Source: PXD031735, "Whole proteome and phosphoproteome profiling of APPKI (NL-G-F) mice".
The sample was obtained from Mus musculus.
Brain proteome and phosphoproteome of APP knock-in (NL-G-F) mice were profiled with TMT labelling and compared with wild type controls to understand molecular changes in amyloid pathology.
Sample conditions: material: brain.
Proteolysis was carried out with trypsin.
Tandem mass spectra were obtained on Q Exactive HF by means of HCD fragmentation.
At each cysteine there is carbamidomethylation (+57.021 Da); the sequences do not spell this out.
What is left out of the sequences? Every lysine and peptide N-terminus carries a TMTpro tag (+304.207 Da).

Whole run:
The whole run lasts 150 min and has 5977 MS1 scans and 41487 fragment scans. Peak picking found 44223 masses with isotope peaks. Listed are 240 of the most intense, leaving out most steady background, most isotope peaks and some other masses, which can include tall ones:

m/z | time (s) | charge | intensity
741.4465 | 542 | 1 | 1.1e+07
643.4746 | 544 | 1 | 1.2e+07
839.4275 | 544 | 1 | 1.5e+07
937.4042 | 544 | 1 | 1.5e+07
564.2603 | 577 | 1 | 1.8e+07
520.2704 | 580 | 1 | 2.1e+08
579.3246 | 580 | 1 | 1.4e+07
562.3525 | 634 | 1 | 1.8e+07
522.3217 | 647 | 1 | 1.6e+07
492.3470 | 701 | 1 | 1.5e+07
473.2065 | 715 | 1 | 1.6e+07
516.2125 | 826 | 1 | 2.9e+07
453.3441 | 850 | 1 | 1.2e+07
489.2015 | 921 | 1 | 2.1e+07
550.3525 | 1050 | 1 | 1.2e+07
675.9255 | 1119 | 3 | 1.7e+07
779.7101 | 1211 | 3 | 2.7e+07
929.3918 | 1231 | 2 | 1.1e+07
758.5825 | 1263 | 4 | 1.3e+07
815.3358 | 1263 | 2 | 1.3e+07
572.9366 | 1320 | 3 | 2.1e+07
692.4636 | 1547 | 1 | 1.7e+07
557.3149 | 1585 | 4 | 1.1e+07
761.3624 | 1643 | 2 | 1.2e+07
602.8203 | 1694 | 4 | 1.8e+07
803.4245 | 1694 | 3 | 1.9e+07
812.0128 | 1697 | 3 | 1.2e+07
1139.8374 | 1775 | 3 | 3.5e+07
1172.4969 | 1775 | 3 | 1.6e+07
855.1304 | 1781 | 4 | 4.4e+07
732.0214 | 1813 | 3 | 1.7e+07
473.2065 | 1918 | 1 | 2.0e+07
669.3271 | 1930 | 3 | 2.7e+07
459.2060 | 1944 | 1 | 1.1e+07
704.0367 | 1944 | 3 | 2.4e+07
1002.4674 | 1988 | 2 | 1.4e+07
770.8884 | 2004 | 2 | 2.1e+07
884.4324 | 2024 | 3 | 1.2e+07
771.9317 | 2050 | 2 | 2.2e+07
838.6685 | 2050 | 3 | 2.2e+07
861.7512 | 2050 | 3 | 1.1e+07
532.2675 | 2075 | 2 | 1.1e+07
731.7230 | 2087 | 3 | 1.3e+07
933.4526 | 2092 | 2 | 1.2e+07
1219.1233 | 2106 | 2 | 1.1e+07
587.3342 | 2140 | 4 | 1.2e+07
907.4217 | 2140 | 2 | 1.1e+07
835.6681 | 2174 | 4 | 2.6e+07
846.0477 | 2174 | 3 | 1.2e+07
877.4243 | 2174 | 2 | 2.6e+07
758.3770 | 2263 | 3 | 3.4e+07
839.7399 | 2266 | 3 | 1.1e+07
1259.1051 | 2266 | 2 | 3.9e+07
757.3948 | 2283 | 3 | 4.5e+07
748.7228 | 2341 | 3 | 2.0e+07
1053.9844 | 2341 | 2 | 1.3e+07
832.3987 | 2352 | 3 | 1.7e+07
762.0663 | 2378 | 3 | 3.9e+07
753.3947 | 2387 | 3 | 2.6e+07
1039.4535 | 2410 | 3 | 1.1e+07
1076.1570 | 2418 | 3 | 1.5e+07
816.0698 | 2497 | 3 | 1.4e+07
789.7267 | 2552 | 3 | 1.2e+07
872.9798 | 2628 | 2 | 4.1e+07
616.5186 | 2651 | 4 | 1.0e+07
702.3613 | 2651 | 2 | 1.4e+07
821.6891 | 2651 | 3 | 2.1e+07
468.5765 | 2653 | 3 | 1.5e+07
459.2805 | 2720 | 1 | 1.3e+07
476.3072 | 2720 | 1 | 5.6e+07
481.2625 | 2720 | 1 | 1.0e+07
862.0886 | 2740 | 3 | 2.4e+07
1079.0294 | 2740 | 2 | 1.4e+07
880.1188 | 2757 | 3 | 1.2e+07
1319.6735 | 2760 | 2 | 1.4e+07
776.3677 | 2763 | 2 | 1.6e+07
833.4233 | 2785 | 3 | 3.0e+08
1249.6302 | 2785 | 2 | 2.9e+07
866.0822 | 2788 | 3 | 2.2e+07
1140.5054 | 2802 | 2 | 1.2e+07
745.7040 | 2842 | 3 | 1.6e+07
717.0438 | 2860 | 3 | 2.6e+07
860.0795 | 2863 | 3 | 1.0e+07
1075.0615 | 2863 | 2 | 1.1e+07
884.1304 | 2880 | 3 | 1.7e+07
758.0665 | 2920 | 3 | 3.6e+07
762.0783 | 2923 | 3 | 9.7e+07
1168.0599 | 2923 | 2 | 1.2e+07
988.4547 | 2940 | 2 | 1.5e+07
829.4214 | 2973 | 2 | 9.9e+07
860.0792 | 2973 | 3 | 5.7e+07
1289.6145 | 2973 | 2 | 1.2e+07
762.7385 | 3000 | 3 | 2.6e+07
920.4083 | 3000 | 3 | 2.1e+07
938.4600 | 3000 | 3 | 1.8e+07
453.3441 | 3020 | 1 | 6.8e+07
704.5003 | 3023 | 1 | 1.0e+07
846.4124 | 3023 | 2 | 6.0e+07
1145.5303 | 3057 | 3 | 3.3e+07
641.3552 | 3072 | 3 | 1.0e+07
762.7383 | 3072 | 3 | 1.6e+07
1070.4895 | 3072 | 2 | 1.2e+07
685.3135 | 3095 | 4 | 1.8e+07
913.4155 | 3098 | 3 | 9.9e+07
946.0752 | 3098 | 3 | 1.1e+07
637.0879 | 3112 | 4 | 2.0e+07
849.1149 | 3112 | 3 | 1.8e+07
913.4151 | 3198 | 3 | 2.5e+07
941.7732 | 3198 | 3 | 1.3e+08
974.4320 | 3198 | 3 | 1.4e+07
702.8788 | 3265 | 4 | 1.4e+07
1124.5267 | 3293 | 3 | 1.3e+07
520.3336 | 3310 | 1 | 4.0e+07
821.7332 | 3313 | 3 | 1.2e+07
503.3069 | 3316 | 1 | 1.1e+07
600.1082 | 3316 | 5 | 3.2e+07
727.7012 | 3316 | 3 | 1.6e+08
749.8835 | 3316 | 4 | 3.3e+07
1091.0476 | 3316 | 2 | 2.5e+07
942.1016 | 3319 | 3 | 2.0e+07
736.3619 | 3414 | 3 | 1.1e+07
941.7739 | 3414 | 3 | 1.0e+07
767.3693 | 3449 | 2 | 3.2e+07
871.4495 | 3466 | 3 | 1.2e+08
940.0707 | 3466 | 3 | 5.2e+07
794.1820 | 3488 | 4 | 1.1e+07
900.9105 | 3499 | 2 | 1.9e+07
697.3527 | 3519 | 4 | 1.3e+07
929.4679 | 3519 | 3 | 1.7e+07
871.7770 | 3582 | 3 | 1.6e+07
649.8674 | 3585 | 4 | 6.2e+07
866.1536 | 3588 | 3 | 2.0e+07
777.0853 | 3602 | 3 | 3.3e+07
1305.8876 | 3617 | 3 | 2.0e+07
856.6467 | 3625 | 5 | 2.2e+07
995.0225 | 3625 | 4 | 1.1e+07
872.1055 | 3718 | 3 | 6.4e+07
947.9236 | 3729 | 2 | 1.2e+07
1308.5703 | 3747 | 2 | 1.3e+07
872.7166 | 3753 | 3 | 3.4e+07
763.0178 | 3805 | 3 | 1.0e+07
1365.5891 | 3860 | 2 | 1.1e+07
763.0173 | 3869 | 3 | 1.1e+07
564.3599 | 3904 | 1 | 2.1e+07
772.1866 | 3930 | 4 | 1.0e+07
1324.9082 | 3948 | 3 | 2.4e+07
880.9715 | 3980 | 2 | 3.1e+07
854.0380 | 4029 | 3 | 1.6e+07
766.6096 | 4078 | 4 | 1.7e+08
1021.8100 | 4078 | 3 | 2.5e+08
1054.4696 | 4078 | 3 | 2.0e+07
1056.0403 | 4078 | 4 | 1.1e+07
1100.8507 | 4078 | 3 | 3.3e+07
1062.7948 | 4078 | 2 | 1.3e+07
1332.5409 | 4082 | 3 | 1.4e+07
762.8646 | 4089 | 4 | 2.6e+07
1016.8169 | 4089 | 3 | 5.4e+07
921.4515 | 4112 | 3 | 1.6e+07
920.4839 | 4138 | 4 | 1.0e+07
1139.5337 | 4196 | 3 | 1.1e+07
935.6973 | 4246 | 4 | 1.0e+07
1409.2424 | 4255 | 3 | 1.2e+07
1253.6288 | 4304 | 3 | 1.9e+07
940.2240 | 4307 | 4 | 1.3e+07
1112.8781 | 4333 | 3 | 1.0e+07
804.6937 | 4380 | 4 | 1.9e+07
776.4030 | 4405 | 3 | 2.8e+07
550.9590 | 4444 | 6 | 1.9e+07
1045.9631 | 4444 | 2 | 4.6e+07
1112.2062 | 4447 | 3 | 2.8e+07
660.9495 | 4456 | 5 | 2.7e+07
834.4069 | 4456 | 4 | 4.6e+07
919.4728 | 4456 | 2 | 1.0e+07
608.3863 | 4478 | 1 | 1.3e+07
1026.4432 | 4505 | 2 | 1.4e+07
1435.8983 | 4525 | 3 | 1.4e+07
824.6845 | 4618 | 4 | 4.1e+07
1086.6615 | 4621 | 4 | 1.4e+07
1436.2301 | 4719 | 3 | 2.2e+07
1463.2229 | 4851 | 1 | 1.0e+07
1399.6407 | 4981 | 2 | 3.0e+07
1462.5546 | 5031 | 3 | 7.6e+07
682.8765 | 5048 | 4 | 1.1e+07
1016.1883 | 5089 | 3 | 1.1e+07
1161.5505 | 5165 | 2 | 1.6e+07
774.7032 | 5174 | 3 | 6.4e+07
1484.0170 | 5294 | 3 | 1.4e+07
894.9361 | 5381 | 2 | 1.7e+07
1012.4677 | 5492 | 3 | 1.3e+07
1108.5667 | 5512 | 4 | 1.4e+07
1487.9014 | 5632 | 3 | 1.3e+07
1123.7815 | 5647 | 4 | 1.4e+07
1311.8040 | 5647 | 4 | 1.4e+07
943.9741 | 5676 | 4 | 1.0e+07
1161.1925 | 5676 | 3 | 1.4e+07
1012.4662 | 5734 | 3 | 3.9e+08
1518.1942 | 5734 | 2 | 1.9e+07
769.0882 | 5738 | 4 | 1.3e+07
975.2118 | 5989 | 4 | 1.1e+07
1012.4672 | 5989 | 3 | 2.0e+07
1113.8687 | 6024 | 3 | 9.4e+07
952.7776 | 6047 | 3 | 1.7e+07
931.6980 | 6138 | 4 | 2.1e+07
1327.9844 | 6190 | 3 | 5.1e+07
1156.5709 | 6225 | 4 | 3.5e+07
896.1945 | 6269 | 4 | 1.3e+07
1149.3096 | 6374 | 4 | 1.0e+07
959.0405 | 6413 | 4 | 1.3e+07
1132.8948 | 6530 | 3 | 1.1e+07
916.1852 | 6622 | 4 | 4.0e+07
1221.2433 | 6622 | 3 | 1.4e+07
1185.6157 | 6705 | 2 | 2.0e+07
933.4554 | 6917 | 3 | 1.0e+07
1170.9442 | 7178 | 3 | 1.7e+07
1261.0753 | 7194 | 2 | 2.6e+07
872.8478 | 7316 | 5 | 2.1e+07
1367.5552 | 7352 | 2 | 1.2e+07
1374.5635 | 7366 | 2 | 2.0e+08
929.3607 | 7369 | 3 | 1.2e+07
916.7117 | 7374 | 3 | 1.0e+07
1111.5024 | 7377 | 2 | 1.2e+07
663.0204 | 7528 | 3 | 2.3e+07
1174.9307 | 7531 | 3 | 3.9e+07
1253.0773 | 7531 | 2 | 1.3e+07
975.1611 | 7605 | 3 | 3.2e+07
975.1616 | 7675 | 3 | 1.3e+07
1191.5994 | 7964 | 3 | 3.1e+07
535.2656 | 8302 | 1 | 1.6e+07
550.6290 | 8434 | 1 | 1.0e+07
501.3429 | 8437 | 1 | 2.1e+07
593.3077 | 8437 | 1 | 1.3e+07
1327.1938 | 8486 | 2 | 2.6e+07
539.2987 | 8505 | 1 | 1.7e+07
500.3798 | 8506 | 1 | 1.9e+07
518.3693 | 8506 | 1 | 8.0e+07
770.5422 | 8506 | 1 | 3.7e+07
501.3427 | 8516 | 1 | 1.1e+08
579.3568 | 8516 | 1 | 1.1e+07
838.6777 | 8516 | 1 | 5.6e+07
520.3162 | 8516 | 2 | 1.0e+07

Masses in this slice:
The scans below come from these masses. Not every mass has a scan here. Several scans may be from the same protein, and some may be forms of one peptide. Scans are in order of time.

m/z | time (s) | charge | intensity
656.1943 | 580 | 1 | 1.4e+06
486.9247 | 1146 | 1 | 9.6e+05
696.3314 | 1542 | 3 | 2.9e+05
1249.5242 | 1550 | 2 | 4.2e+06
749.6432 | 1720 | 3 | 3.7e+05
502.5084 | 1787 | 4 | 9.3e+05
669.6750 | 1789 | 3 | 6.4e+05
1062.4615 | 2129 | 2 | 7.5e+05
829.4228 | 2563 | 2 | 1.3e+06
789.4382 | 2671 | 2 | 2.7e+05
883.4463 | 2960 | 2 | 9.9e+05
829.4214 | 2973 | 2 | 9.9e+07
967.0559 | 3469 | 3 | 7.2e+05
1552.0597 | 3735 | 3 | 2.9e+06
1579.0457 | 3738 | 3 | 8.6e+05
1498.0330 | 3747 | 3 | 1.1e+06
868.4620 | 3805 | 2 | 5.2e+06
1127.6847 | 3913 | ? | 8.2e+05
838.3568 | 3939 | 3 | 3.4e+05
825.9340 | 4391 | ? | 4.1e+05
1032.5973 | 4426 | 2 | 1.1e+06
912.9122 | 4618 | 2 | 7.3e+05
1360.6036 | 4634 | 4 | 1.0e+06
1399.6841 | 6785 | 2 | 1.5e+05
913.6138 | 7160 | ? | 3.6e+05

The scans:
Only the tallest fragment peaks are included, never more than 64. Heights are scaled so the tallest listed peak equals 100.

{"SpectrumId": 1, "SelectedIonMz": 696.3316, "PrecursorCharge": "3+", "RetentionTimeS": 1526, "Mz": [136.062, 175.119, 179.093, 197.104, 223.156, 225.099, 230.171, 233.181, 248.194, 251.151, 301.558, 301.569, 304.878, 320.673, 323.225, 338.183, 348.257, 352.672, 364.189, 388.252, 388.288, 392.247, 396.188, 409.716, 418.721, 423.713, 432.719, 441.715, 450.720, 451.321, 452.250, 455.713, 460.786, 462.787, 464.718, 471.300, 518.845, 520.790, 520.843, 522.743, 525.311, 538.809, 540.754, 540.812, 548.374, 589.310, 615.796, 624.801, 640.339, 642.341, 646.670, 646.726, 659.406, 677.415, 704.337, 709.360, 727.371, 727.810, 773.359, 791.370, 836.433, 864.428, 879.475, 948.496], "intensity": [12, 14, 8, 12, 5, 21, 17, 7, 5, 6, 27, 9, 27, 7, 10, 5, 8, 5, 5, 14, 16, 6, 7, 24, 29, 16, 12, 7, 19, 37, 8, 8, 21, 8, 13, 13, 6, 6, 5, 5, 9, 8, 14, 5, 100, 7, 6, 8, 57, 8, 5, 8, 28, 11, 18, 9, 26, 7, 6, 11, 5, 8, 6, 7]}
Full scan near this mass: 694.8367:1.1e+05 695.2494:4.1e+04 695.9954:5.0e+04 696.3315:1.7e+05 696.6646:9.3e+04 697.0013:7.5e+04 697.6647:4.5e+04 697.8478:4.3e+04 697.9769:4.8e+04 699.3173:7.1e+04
Possible identities:
1. M(ox)HDSHLS(ph)SDEPK [90%]
2. M(ox)HDSHLSS(ph)DEPK [5%]
Ion assignments for the first candidate: y1 at 451.321; y2 at 548.374; y3 at 677.415; y5 at 879.475; b1 at 452.250; b2 at 589.310; b3 at 704.337; b3^2 at 352.672; b4 at 791.370; b4^2 at 396.188; b5^2 at 464.718; y3-H2O at 659.406; y6-H3PO4 at 948.496; b2-CH4SO at 525.311; b3-CH4SO at 640.339; b4-CH4SO at 727.371; b4-H2O at 773.359; b5-CH4SO at 864.428; b5-H2O^2 at 455.713; int SHL at 338.183

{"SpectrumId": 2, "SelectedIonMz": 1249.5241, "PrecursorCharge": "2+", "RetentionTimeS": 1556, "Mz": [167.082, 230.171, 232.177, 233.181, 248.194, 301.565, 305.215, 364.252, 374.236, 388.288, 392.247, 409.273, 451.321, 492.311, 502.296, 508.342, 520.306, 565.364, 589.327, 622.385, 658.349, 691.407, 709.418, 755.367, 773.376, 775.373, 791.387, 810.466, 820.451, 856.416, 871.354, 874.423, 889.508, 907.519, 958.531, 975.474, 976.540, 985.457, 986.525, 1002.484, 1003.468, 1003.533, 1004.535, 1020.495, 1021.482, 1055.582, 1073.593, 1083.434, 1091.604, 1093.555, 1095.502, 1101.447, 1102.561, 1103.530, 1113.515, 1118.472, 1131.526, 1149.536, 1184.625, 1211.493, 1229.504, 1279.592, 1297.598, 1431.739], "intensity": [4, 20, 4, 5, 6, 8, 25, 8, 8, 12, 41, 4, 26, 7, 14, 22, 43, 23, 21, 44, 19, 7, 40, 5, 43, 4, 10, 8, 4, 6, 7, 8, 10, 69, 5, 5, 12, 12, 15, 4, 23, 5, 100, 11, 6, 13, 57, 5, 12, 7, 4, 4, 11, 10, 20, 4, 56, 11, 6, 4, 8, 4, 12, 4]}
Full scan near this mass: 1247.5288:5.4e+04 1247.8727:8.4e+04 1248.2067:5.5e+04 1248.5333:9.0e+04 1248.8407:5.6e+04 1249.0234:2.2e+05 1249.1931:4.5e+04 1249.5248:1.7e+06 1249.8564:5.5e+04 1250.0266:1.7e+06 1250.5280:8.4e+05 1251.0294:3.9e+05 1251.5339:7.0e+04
Possible identities:
1. SQS(ph)SDT(ph)EQPS(ph)PTSGGGK [50%]
2. SQS(ph)S(ph)DTEQPS(ph)PTSGGGK [35%]
3. SQSS(ph)DT(ph)EQPS(ph)PTSGGGK [10%]
Ion assignments for the first candidate: y1 at 451.321; y2 at 508.342; y3 at 565.364; y4 at 622.385; y5 at 709.418; y6 at 810.466; y7 at 907.519; b1 at 392.247; b2 at 520.306; y5-H2O at 691.407; y7-H2O at 889.508; y8-H3PO4 at 976.540; y9-H3PO4 at 1073.593; b2-H2O at 502.296; b3-H3PO4 at 589.327; b5-H3PO4 at 791.387; b5-H2O at 871.354; b7-H3PO4 at 1101.447; b8-H3PO4 at 1229.504; a1 at 364.252; a2 at 492.311; tag ion at 305.215

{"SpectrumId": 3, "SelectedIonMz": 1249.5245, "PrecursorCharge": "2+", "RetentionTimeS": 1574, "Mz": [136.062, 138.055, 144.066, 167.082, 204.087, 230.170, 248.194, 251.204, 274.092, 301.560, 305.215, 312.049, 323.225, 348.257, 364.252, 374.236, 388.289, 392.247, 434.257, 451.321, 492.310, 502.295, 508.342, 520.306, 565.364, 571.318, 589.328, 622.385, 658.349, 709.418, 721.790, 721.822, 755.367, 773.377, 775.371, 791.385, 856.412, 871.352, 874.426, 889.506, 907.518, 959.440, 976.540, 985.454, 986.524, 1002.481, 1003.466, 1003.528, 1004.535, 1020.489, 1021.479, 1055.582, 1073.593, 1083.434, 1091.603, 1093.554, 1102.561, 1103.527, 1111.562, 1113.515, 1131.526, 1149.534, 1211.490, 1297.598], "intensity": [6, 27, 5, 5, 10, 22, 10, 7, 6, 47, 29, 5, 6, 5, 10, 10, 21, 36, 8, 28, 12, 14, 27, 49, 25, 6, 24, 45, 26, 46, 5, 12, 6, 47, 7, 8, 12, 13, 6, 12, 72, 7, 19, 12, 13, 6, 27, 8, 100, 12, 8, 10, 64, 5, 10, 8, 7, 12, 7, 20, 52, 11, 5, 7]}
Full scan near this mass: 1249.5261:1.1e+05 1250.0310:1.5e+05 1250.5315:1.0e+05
Possible identities:
1. SQS(ph)SDT(ph)EQPS(ph)PTSGGGK [70%]
2. SQS(ph)S(ph)DTEQPS(ph)PTSGGGK [15%]
3. SQSS(ph)DT(ph)EQPS(ph)PTSGGGK [10%]
Ion assignments for the first candidate: y1 at 451.321; y2 at 508.342; y3 at 565.364; y4 at 622.385; y5 at 709.418; y7 at 907.518; b1 at 392.247; b2 at 520.306; y7-H2O at 889.506; y8-H3PO4 at 976.540; y9-H3PO4 at 1073.593; b2-H2O at 502.295; b3-H3PO4 at 589.328; b5-H3PO4 at 791.385; b5-H2O at 871.352; a1 at 364.252; a2 at 492.310; tag ion at 305.215

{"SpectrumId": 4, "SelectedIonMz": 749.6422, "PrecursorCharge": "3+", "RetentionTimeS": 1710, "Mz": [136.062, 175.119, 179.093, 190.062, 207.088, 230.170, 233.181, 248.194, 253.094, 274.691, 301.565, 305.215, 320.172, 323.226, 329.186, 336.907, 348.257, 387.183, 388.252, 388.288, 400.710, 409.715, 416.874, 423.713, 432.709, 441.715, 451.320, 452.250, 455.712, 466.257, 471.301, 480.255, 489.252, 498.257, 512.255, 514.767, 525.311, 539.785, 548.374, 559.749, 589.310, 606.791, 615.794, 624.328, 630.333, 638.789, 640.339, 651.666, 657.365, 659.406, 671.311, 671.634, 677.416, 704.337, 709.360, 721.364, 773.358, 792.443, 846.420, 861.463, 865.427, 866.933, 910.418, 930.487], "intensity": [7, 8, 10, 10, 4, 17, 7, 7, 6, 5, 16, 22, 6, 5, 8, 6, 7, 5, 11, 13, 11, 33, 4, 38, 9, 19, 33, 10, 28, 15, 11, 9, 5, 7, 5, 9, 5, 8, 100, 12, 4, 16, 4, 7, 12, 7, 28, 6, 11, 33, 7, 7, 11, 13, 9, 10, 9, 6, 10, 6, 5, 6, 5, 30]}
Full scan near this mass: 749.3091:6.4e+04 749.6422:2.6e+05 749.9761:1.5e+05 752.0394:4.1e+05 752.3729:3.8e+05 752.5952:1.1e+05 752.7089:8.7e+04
Relative to scan 1, this peptide measures about 159.93 Da heavier. Recurring here: scan 1's b1, b2, b3, y1, y2 and y3.
Possible identities:
1. M(ox)HDS(ph)HLS(ph)S(ph)DEPK [98%]
Ion assignments: y1 at 451.320; y2 at 548.374; y2^2 at 274.691; y3 at 677.416; y4 at 792.443; b1 at 452.250; b2 at 589.310; b3 at 704.337; y3-H2O at 659.406; y5-H3PO4 at 861.463; b2-CH4SO at 525.311; b3-CH4SO at 640.339; b4-H3PO4 at 773.358; b4-H3PO4^2 at 387.183; b5-H3PO4 at 910.418; b5-H3PO4^2 at 455.712; b6-H3PO4^2 at 512.255; tag ion at 305.215

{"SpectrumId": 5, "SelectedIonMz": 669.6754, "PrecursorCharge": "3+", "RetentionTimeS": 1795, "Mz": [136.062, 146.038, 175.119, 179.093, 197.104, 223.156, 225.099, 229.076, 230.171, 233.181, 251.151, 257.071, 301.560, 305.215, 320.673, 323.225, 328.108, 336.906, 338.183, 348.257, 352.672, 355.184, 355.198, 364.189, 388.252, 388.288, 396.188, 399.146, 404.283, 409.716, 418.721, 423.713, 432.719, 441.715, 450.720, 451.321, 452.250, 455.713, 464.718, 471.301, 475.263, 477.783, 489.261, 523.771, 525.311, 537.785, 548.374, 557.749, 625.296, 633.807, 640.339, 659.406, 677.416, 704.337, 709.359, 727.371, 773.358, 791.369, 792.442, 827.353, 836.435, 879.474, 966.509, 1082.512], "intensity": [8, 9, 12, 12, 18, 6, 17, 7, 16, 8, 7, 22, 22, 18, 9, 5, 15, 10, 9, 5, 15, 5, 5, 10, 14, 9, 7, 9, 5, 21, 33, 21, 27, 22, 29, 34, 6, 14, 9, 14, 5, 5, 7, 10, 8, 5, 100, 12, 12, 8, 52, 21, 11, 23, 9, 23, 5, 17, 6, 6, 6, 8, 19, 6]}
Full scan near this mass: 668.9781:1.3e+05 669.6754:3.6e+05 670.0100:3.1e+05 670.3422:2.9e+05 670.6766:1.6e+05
Against scan 1, this peptide measures about 79.97 Da lighter. Recurring here: scan 1's b3^2, b4, b4^2, b5^2, y1, y2, y3 and y5.
Possible identities:
1. M(ox)HDSHLSSDEPK [99%]
Ion assignments: y1 at 451.321; y2 at 548.374; y3 at 677.416; y4 at 792.442; y5 at 879.474; y6 at 966.509; b1 at 452.250; b3 at 704.337; b3^2 at 352.672; b4 at 791.369; b4^2 at 396.188; b5^2 at 464.718; y3-H2O at 659.406; b2-CH4SO at 525.311; b3-CH4SO at 640.339; b4-CH4SO at 727.371; b4-H2O at 773.358; b5-H2O^2 at 455.713; int SHL at 338.183; tag ion at 305.215

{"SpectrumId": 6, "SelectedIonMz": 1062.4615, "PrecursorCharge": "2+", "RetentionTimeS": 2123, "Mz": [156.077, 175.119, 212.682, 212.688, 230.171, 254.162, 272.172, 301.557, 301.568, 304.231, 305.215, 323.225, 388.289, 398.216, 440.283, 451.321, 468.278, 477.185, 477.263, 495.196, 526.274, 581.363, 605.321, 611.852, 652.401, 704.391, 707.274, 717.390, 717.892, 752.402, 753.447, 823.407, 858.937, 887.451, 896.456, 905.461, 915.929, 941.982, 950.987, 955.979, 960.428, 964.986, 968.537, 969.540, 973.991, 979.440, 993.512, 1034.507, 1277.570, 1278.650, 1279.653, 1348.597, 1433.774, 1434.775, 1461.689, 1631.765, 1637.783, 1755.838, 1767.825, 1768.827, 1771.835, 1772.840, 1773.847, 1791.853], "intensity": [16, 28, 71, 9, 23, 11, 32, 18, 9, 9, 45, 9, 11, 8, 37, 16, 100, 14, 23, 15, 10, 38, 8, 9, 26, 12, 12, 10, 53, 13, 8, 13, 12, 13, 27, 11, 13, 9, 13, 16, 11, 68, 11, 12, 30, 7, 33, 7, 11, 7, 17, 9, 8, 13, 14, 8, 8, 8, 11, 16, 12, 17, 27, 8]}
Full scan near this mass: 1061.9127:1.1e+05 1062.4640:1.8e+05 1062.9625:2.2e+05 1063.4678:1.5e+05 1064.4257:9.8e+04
Possible identities:
1. YLATSQPRPDS(ph)S(ph)GSGH [50%]
2. YLATSQPRPDS(ph)SGS(ph)GH [25%]
3. YLATSQPRPDSS(ph)GS(ph)GH [15%]
Ion assignments for the first candidate: y1 at 156.077; b1 at 468.278; b2 at 581.363; b3 at 652.401; b4 at 753.447; b6 at 968.537; b10 at 1433.774; b10^2 at 717.390; a1 at 440.283; tag ion at 305.215; b6 13C at 969.540

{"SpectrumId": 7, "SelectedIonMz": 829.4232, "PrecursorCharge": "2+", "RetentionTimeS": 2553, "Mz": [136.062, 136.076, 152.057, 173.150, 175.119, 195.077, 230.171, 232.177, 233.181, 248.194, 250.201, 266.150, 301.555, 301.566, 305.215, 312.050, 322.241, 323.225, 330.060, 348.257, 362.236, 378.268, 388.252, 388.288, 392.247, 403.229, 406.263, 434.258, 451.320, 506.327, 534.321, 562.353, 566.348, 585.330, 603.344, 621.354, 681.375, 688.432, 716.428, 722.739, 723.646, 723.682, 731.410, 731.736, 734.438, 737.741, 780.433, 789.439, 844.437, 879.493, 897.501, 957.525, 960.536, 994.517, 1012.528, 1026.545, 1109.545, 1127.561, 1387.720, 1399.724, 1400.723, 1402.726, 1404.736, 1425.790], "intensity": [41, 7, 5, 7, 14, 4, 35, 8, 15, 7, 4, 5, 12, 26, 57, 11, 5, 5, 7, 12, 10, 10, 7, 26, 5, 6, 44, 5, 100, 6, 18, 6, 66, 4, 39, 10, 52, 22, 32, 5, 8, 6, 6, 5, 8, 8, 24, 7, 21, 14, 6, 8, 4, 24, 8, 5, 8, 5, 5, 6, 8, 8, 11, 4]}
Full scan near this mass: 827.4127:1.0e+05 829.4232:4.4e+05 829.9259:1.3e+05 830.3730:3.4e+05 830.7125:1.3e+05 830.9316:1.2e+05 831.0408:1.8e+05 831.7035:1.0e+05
Possible identities:
1. TQS(ph)IYDDK [99%]
Ion assignments: y1 at 451.320; y2 at 566.348; y3 at 681.375; y4 at 844.437; y5 at 957.525; b1 at 406.263; b2 at 534.321; y6-H3PO4 at 1026.545; b3-H3PO4 at 603.344; b4-H3PO4 at 716.428; b5-H3PO4 at 879.493; b6-H3PO4 at 994.517; b7-H3PO4 at 1109.545; a1 at 378.268; a2 at 506.327; parent-H3PO4^2 at 780.433; imm. Y at 136.076; tag ion at 305.215

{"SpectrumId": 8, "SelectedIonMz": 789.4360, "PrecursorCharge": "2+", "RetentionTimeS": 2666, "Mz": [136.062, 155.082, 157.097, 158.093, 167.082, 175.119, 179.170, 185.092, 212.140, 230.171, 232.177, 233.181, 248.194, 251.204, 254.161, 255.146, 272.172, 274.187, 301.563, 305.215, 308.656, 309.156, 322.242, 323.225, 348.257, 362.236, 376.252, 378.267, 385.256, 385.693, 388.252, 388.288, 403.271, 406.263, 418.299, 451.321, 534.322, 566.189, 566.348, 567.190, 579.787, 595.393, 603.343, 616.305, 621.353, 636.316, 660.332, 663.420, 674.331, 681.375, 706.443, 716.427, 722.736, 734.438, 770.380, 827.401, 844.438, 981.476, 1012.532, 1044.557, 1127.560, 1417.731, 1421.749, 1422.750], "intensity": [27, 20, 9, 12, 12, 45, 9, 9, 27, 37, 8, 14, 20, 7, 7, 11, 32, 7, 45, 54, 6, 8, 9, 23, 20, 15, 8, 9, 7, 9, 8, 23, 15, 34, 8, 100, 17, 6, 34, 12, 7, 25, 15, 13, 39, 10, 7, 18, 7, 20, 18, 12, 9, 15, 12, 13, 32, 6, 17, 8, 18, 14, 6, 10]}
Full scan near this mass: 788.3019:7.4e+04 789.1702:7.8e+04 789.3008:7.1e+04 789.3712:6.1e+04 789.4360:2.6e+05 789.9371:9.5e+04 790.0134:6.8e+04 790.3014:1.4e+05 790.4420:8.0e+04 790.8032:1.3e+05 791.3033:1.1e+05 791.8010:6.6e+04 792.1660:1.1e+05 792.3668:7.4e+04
Relative to scan 7, the neutral mass is about 79.97 Da lighter. Recurring here: scan 7's b1, b2, y1, y2, y3 and y4.
Possible identities:
1. TQSIYDDK [99%]
Ion assignments: y1 at 451.321; y2 at 566.348; y3 at 681.375; y4 at 844.438; y6 at 1044.557; b1 at 406.263; b2 at 534.322; b3 at 621.353; b4 at 734.438; b6 at 1012.532; b7 at 1127.560; b3-H2O at 603.343; b4-H2O at 716.427; a1 at 378.267; a4 at 706.443; tag ion at 305.215

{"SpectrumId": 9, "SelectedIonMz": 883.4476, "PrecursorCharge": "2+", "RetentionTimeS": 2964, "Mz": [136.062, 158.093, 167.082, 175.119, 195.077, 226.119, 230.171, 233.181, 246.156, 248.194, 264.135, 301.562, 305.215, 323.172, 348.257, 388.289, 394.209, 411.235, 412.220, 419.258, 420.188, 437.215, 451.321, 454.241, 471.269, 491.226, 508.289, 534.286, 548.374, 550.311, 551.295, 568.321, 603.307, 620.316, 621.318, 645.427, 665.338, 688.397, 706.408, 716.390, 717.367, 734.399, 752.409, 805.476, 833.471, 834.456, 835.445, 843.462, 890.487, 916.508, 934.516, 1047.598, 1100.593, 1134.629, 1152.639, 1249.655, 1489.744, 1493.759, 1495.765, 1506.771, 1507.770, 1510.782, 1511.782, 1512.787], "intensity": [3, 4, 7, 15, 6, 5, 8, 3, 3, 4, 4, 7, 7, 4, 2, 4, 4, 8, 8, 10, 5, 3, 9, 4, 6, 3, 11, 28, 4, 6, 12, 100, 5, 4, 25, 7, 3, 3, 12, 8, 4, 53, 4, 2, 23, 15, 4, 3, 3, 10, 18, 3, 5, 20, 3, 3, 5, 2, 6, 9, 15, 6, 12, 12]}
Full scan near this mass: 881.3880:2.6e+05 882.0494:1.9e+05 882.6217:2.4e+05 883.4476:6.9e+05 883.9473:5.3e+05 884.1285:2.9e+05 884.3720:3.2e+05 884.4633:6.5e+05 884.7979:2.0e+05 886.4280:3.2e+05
Possible identities:
1. NDSIVT(ph)PSPPQAR [70%]
2. NDSIVTPS(ph)PPQAR [25%]
Ion assignments for the first candidate: y1 at 175.119; y2 at 246.156; y4 at 471.269; y5 at 568.321; y7 at 752.409; b1 at 419.258; b2 at 534.286; b3 at 621.318; b4 at 734.399; b5 at 833.471; y1-NH3 at 158.093; y4-NH3 at 454.241; y5-NH3 at 551.295; y8-H3PO4 at 835.445; y9-H3PO4 at 934.516; y10-H3PO4 at 1047.598; y11-H3PO4 at 1134.629; y12-H3PO4 at 1249.655; b3-H2O at 603.307; b4-H2O at 716.390; b6-H3PO4 at 916.508; b8-H3PO4 at 1100.593; a4 at 706.408; a5 at 805.476; parent-H3PO4^2 at 834.456; int PQ at 226.119; int PPQ at 323.172; int PPQA at 394.209; int IVT(ph)P at 491.226; tag ion at 305.215

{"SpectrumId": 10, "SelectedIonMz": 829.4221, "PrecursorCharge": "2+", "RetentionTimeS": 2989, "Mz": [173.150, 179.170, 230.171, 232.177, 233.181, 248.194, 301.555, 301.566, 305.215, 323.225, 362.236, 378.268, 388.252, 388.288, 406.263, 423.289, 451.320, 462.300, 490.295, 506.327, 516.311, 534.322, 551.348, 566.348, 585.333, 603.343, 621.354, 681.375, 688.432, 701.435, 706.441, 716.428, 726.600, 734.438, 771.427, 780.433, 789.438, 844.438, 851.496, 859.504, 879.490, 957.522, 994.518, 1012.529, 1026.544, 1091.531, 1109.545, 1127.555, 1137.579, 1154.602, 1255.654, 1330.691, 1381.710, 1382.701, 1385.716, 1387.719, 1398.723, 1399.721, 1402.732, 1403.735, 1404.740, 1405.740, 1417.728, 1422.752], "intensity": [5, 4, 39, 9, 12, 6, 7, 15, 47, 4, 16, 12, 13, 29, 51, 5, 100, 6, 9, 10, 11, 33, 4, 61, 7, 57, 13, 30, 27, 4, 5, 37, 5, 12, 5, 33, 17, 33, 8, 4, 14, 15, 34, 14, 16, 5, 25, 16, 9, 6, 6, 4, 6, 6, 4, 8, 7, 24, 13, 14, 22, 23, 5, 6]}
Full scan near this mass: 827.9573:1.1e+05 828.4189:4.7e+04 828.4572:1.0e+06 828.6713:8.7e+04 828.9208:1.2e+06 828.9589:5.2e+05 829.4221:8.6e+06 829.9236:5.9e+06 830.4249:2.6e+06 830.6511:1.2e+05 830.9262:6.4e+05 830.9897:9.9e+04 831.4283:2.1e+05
Same precursor as scan 7, but 7 min later. The peaks in common include scan 7's b1, b2, y1, y2, y3, y4 and y5.
Possible identities:
1. TQS(ph)IYDDK [99%]
Ion assignments: y1 at 451.320; y2 at 566.348; y3 at 681.375; y4 at 844.438; y5 at 957.522; b1 at 406.263; b2 at 534.322; y6-H3PO4 at 1026.544; y7-H3PO4 at 1154.602; b2-H2O at 516.311; b3-H3PO4 at 603.343; b4-H3PO4 at 716.428; b5-H3PO4 at 879.490; b6-H3PO4 at 994.518; b7-H3PO4 at 1109.545; a1 at 378.268; a2 at 506.327; parent-H3PO4^2 at 780.433; tag ion at 305.215

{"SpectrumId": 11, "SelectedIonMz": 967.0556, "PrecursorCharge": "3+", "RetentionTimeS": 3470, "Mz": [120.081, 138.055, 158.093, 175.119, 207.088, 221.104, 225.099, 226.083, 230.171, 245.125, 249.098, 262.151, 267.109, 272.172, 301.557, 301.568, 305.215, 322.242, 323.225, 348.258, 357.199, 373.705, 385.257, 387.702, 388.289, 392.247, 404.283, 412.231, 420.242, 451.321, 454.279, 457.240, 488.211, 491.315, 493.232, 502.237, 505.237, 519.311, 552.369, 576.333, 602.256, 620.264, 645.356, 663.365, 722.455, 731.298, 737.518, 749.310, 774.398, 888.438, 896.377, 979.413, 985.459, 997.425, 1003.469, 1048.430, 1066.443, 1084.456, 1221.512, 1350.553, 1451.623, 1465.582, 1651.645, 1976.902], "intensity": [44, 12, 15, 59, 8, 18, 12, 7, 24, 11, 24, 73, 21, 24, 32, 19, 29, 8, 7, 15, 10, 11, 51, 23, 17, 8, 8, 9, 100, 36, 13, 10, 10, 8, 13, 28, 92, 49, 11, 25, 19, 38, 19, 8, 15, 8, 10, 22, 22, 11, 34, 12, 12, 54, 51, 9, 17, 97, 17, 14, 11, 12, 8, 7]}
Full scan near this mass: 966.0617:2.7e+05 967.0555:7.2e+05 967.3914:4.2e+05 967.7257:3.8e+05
Possible identities:
1. DVGS(ph)ENDFADDEHSTFEDNESR [99%]
Ion assignments: y1 at 175.119; y2 at 262.151; y4 at 505.237; y5 at 620.264; y6 at 749.310; y7 at 896.377; y8 at 997.425; y9 at 1084.456; y10 at 1221.512; y11 at 1350.553; y12 at 1465.582; y14 at 1651.645; b1 at 420.242; b2 at 519.311; b3 at 576.333; y1-NH3 at 158.093; y2-NH3 at 245.125; y4-NH3 at 488.211; y5-H2O at 602.256; y6-H2O at 731.298; y8-H2O at 979.413; y9-H2O at 1066.443; b4-H3PO4 at 645.356; b5-H3PO4 at 774.398; b6-H3PO4 at 888.438; b7-H3PO4 at 1003.469; b11-H3PO4 at 1451.623; a1 at 392.247; a2 at 491.315; int HS-H2O at 207.088; int HS at 225.099; int EH-H2O at 249.098; int EH at 267.109; imm. F at 120.081; tag ion at 305.215

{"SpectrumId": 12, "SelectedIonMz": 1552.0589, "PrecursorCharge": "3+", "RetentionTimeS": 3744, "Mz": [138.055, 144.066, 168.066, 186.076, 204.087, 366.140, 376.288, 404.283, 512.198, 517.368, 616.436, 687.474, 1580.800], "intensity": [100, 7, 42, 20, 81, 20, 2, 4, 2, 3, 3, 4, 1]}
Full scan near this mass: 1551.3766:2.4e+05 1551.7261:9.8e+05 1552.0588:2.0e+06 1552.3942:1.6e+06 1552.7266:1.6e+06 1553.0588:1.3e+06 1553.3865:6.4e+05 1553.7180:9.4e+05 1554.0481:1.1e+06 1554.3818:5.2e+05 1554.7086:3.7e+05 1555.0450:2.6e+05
Possible identities: no peptide assigned

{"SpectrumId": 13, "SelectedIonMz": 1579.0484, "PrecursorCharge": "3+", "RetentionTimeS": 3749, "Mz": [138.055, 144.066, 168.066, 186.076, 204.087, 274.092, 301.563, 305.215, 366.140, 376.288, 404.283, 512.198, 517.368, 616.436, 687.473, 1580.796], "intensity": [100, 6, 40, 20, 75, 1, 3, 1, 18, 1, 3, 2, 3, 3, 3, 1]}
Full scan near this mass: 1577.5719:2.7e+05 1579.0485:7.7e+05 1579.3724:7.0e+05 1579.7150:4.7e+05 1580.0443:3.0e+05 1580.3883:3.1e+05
Possible identities: unidentified

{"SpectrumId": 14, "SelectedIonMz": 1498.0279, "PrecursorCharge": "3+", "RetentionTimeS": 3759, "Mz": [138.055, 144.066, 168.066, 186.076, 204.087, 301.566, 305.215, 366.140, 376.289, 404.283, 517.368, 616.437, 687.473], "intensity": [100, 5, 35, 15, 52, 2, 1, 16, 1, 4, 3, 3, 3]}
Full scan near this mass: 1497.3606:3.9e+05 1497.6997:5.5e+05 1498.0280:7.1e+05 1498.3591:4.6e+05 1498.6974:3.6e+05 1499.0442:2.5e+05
Possible identities: none found

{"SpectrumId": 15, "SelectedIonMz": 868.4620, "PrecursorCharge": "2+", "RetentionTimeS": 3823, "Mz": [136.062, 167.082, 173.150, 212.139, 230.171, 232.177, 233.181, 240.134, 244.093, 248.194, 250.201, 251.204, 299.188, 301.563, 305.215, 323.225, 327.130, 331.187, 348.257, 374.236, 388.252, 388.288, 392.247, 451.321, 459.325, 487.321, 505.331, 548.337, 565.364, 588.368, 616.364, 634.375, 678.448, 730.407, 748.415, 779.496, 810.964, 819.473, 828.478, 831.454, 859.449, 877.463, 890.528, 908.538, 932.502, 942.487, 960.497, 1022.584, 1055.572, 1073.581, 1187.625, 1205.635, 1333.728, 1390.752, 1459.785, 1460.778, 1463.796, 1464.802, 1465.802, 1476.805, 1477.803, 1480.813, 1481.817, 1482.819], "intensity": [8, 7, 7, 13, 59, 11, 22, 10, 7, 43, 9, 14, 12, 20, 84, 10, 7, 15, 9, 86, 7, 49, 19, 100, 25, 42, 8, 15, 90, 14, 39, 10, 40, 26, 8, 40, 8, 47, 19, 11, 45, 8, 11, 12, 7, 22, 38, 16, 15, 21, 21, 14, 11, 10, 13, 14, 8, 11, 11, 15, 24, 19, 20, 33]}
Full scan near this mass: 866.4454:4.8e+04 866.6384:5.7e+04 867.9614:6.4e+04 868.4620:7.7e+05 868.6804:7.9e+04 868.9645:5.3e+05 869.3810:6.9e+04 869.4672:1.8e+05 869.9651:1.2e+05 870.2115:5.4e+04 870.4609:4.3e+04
Possible identities:
1. S(ph)LENETLNK [99%]
Ion assignments: y1 at 451.321; y2 at 565.364; y3 at 678.448; y4 at 779.496; y5 at 908.538; y6 at 1022.584; y2-NH3 at 548.337; y5-H2O at 890.528; b2-H3PO4 at 487.321; b3-H3PO4 at 616.364; b4-H3PO4 at 730.407; b6-H3PO4 at 960.497; b7-H3PO4 at 1073.581; b8-H3PO4 at 1187.625; parent-H3PO4^2 at 819.473; parent-H2O^2 at 859.449; int EN at 244.093; tag ion at 305.215

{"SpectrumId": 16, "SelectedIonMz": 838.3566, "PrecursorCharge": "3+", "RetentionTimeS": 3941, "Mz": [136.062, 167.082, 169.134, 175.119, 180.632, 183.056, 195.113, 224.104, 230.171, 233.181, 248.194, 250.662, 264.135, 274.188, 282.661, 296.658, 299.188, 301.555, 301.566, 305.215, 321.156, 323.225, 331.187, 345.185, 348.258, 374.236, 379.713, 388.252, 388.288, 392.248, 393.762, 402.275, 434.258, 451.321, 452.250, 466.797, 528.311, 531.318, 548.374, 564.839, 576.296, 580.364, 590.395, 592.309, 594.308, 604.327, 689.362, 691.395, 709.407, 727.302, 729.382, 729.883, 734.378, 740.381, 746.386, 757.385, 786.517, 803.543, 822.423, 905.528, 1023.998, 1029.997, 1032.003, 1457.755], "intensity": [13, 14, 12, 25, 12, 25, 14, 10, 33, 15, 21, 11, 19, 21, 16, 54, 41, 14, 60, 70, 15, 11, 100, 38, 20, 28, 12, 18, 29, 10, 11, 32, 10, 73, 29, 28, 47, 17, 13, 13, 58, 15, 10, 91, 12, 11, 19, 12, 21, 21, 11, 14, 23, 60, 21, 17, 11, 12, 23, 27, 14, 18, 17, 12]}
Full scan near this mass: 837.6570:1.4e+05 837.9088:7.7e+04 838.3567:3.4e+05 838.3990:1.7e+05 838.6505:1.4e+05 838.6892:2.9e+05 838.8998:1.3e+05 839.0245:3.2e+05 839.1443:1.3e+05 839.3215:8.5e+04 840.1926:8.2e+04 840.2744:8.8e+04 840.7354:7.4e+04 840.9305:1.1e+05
Possible identities: none found

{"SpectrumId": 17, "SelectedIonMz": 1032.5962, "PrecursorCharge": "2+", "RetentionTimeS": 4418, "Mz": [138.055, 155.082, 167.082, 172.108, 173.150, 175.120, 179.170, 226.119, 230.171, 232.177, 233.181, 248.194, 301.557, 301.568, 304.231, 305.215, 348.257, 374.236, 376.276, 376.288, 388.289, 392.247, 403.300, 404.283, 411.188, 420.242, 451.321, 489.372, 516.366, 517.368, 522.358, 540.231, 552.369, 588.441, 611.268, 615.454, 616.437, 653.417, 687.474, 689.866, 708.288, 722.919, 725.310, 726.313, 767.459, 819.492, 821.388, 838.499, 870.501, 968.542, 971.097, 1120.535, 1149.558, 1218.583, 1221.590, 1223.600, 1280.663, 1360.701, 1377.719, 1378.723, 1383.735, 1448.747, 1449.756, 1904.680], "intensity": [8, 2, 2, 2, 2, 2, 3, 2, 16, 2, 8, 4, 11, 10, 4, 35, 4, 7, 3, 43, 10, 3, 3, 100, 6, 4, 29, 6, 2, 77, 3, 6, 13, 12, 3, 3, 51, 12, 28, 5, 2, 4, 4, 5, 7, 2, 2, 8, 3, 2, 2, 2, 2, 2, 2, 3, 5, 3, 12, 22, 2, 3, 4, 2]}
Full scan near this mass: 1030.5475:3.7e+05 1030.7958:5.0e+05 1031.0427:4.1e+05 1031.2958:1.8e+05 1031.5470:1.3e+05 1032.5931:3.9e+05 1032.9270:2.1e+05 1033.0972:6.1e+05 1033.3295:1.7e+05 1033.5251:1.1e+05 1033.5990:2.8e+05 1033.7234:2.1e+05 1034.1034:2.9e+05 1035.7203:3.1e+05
Possible identities:
1. VLVAPPSEEANTTK [99%]
Ion assignments: y1 at 451.321; y2 at 552.369; y3 at 653.417; y4 at 767.459; y5 at 838.499; y9 at 1280.663; y10 at 1377.719; y11 at 1448.747; b1 at 404.283; b2 at 517.368; b3 at 616.437; b4 at 687.474; y10-NH3 at 1360.701; a1 at 376.288; a2 at 489.372; a3 at 588.441; int PPSE at 411.188; int PPSEE at 540.231; int PPSEEA at 611.268; tag ion at 305.215; y11 13C at 1449.756

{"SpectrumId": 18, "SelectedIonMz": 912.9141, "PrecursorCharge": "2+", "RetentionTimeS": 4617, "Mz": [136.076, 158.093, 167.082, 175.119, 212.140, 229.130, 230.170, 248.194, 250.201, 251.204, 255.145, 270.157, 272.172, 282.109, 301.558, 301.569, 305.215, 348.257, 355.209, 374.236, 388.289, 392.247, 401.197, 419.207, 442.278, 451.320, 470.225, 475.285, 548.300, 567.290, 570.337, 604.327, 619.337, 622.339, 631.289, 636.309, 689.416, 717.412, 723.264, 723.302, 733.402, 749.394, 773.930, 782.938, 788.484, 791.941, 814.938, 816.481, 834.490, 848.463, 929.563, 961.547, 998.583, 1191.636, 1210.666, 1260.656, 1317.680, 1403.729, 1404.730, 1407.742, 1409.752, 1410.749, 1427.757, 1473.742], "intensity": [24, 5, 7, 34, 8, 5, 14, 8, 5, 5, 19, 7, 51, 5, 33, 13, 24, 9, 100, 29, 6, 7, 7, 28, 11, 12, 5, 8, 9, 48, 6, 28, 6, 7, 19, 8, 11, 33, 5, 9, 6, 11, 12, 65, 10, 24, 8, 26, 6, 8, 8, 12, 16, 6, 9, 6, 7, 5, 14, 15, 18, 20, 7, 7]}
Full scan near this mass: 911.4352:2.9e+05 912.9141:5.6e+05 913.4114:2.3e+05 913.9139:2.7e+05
Possible identities:
1. ST(ph)ELVLS(ph)PDM(ox)PR [85%]
2. S(ph)TELVLS(ph)PDM(ox)PR [15%]
Ion assignments for the first candidate: y1 at 175.119; y2 at 272.172; y3 at 419.207; y5 at 631.289; b1 at 392.247; y1-NH3 at 158.093; y2-NH3 at 255.145; y3-CH4SO at 355.209; y3-H2O at 401.197; y5-CH4SO at 567.290; b2-H3PO4 at 475.285; b3-H3PO4 at 604.327; b4-H3PO4 at 717.412; b5-H3PO4 at 816.481; b6-H3PO4 at 929.563; tag ion at 305.215

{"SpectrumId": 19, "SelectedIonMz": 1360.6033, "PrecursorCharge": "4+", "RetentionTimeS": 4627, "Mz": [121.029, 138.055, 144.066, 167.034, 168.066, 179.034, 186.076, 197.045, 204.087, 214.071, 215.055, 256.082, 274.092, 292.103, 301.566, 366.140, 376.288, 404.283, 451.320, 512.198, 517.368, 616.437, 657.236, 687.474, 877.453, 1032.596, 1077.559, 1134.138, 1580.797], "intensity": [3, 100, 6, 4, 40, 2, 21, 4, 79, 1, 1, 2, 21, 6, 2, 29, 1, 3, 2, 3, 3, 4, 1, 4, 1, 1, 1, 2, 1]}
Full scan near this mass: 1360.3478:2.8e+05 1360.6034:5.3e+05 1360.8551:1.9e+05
Possible identities:
1. VLVAPPSEEANTTK plus an N-glycan near 3373 Da; its composition is open, taking the precursor as the M+2 isotope peak [90%]
Ion assignments: y1 at 451.320; b1 at 404.283; b2 at 517.368; b3 at 616.437; b4 at 687.474; a1 at 376.288; ox HexNAc fragment at 138.055; ox HexNAc fragment at 144.066; ox HexNAc-2H2O at 168.066; ox HexNAc-H2O at 186.076; ox HexNAc at 204.087; ox NeuAc-H2O at 274.092; ox NeuAc at 292.103; ox HexHexNAc at 366.140; ox HexHexNAcFuc at 512.198; ox HexHexNAcNeuAc at 657.236; Y0^2 at 1032.596; Y1^2 at 1134.138

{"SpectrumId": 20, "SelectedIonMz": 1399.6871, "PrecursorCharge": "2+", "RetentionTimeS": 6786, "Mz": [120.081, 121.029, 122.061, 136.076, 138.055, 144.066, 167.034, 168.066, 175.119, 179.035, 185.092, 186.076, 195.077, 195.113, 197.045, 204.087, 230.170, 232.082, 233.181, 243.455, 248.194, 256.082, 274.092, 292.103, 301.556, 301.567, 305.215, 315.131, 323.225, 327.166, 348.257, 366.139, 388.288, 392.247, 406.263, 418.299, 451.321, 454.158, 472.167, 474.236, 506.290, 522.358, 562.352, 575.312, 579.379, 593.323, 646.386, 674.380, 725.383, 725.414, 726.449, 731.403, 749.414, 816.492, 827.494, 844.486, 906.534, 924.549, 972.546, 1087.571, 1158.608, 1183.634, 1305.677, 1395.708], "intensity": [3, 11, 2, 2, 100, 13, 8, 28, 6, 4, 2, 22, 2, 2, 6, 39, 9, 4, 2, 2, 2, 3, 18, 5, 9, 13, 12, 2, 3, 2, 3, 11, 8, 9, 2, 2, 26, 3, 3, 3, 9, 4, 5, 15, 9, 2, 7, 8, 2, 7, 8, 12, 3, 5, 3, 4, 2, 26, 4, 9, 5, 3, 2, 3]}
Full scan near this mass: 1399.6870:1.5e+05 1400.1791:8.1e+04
Possible identities:
1. SNS(ph)VGIQDAFPDGSDPTFQK [99%]
Ion assignments: y1 at 451.321; y2 at 579.379; y3 at 726.449; y4 at 827.494; y5 at 924.549; y8 at 1183.634; y10 at 1395.708; b1 at 392.247; b2 at 506.290; y2-NH3 at 562.352; y5-H2O at 906.534; b3-H3PO4 at 575.312; b4-H3PO4 at 674.380; b5-H3PO4 at 731.403; b6-H3PO4 at 844.486; b7-H3PO4 at 972.546; b8-H3PO4 at 1087.571; b9-H3PO4 at 1158.608; b10-H3PO4 at 1305.677; int QDA at 315.131; int PDGSD at 472.167; int PTFQ at 474.236; imm. F at 120.081; tag ion at 305.215

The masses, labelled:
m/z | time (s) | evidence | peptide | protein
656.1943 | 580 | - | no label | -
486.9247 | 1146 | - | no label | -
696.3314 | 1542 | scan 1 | M(ox)HDSHLS(ph)SDEPK (site uncertain) | Slc1a2
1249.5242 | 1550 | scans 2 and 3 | SQS(ph)SDT(ph)EQPS(ph)PTSGGGK (site uncertain) | Eif4b
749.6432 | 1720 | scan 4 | M(ox)HDS(ph)HLS(ph)S(ph)DEPK | Slc1a2
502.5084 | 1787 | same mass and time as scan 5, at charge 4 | M(ox)HDSHLSSDEPK | Slc1a2
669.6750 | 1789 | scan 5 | M(ox)HDSHLSSDEPK | Slc1a2
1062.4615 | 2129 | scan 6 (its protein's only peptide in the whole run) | YLATSQPRPDS(ph)S(ph)GSGH (site uncertain) | Ttyh3 (rests on one peptide)
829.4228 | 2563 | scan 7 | TQS(ph)IYDDK | Slc1a2
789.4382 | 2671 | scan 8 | TQSIYDDK | Slc1a2
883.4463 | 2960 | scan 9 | NDSIVT(ph)PSPPQAR (site uncertain) | Mff
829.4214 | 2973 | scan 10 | TQS(ph)IYDDK | Slc1a2
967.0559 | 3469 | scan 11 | DVGS(ph)ENDFADDEHSTFEDNESR | Scn1a
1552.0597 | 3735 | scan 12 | no label | -
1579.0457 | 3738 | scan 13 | no label | -
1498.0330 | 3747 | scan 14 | no label | -
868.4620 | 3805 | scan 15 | S(ph)LENETLNK | Eif4b
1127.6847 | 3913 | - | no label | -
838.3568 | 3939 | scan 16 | no label | -
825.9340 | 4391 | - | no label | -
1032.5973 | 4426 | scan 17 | VLVAPPSEEANTTK | Slc1a2
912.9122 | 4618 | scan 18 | ST(ph)ELVLS(ph)PDM(ox)PR (site uncertain) | Rb1cc1
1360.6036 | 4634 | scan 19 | VLVAPPSEEANTTK plus an N-glycan near 3373 Da; its composition is open, taking the precursor as the M+2 isotope peak | Slc1a2
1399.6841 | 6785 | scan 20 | SNS(ph)VGIQDAFPDGSDPTFQK | Arid1a
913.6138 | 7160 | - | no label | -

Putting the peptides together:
- Scans 1, 4, 5, 7, 8, 10, 17 and 19: 3 peptides of Excitatory amino acid transporter 2 (Slc1a2, P43006). These scans cover residues 18-29, 195-208 and 518-525 of its 572 residues.
- Scans 2, 3 and 15: 2 peptides of Eukaryotic translation initiation factor 4B (Eif4b, Q8BGD9). These scans cover residues 445-453 and 495-511 of its 611 residues.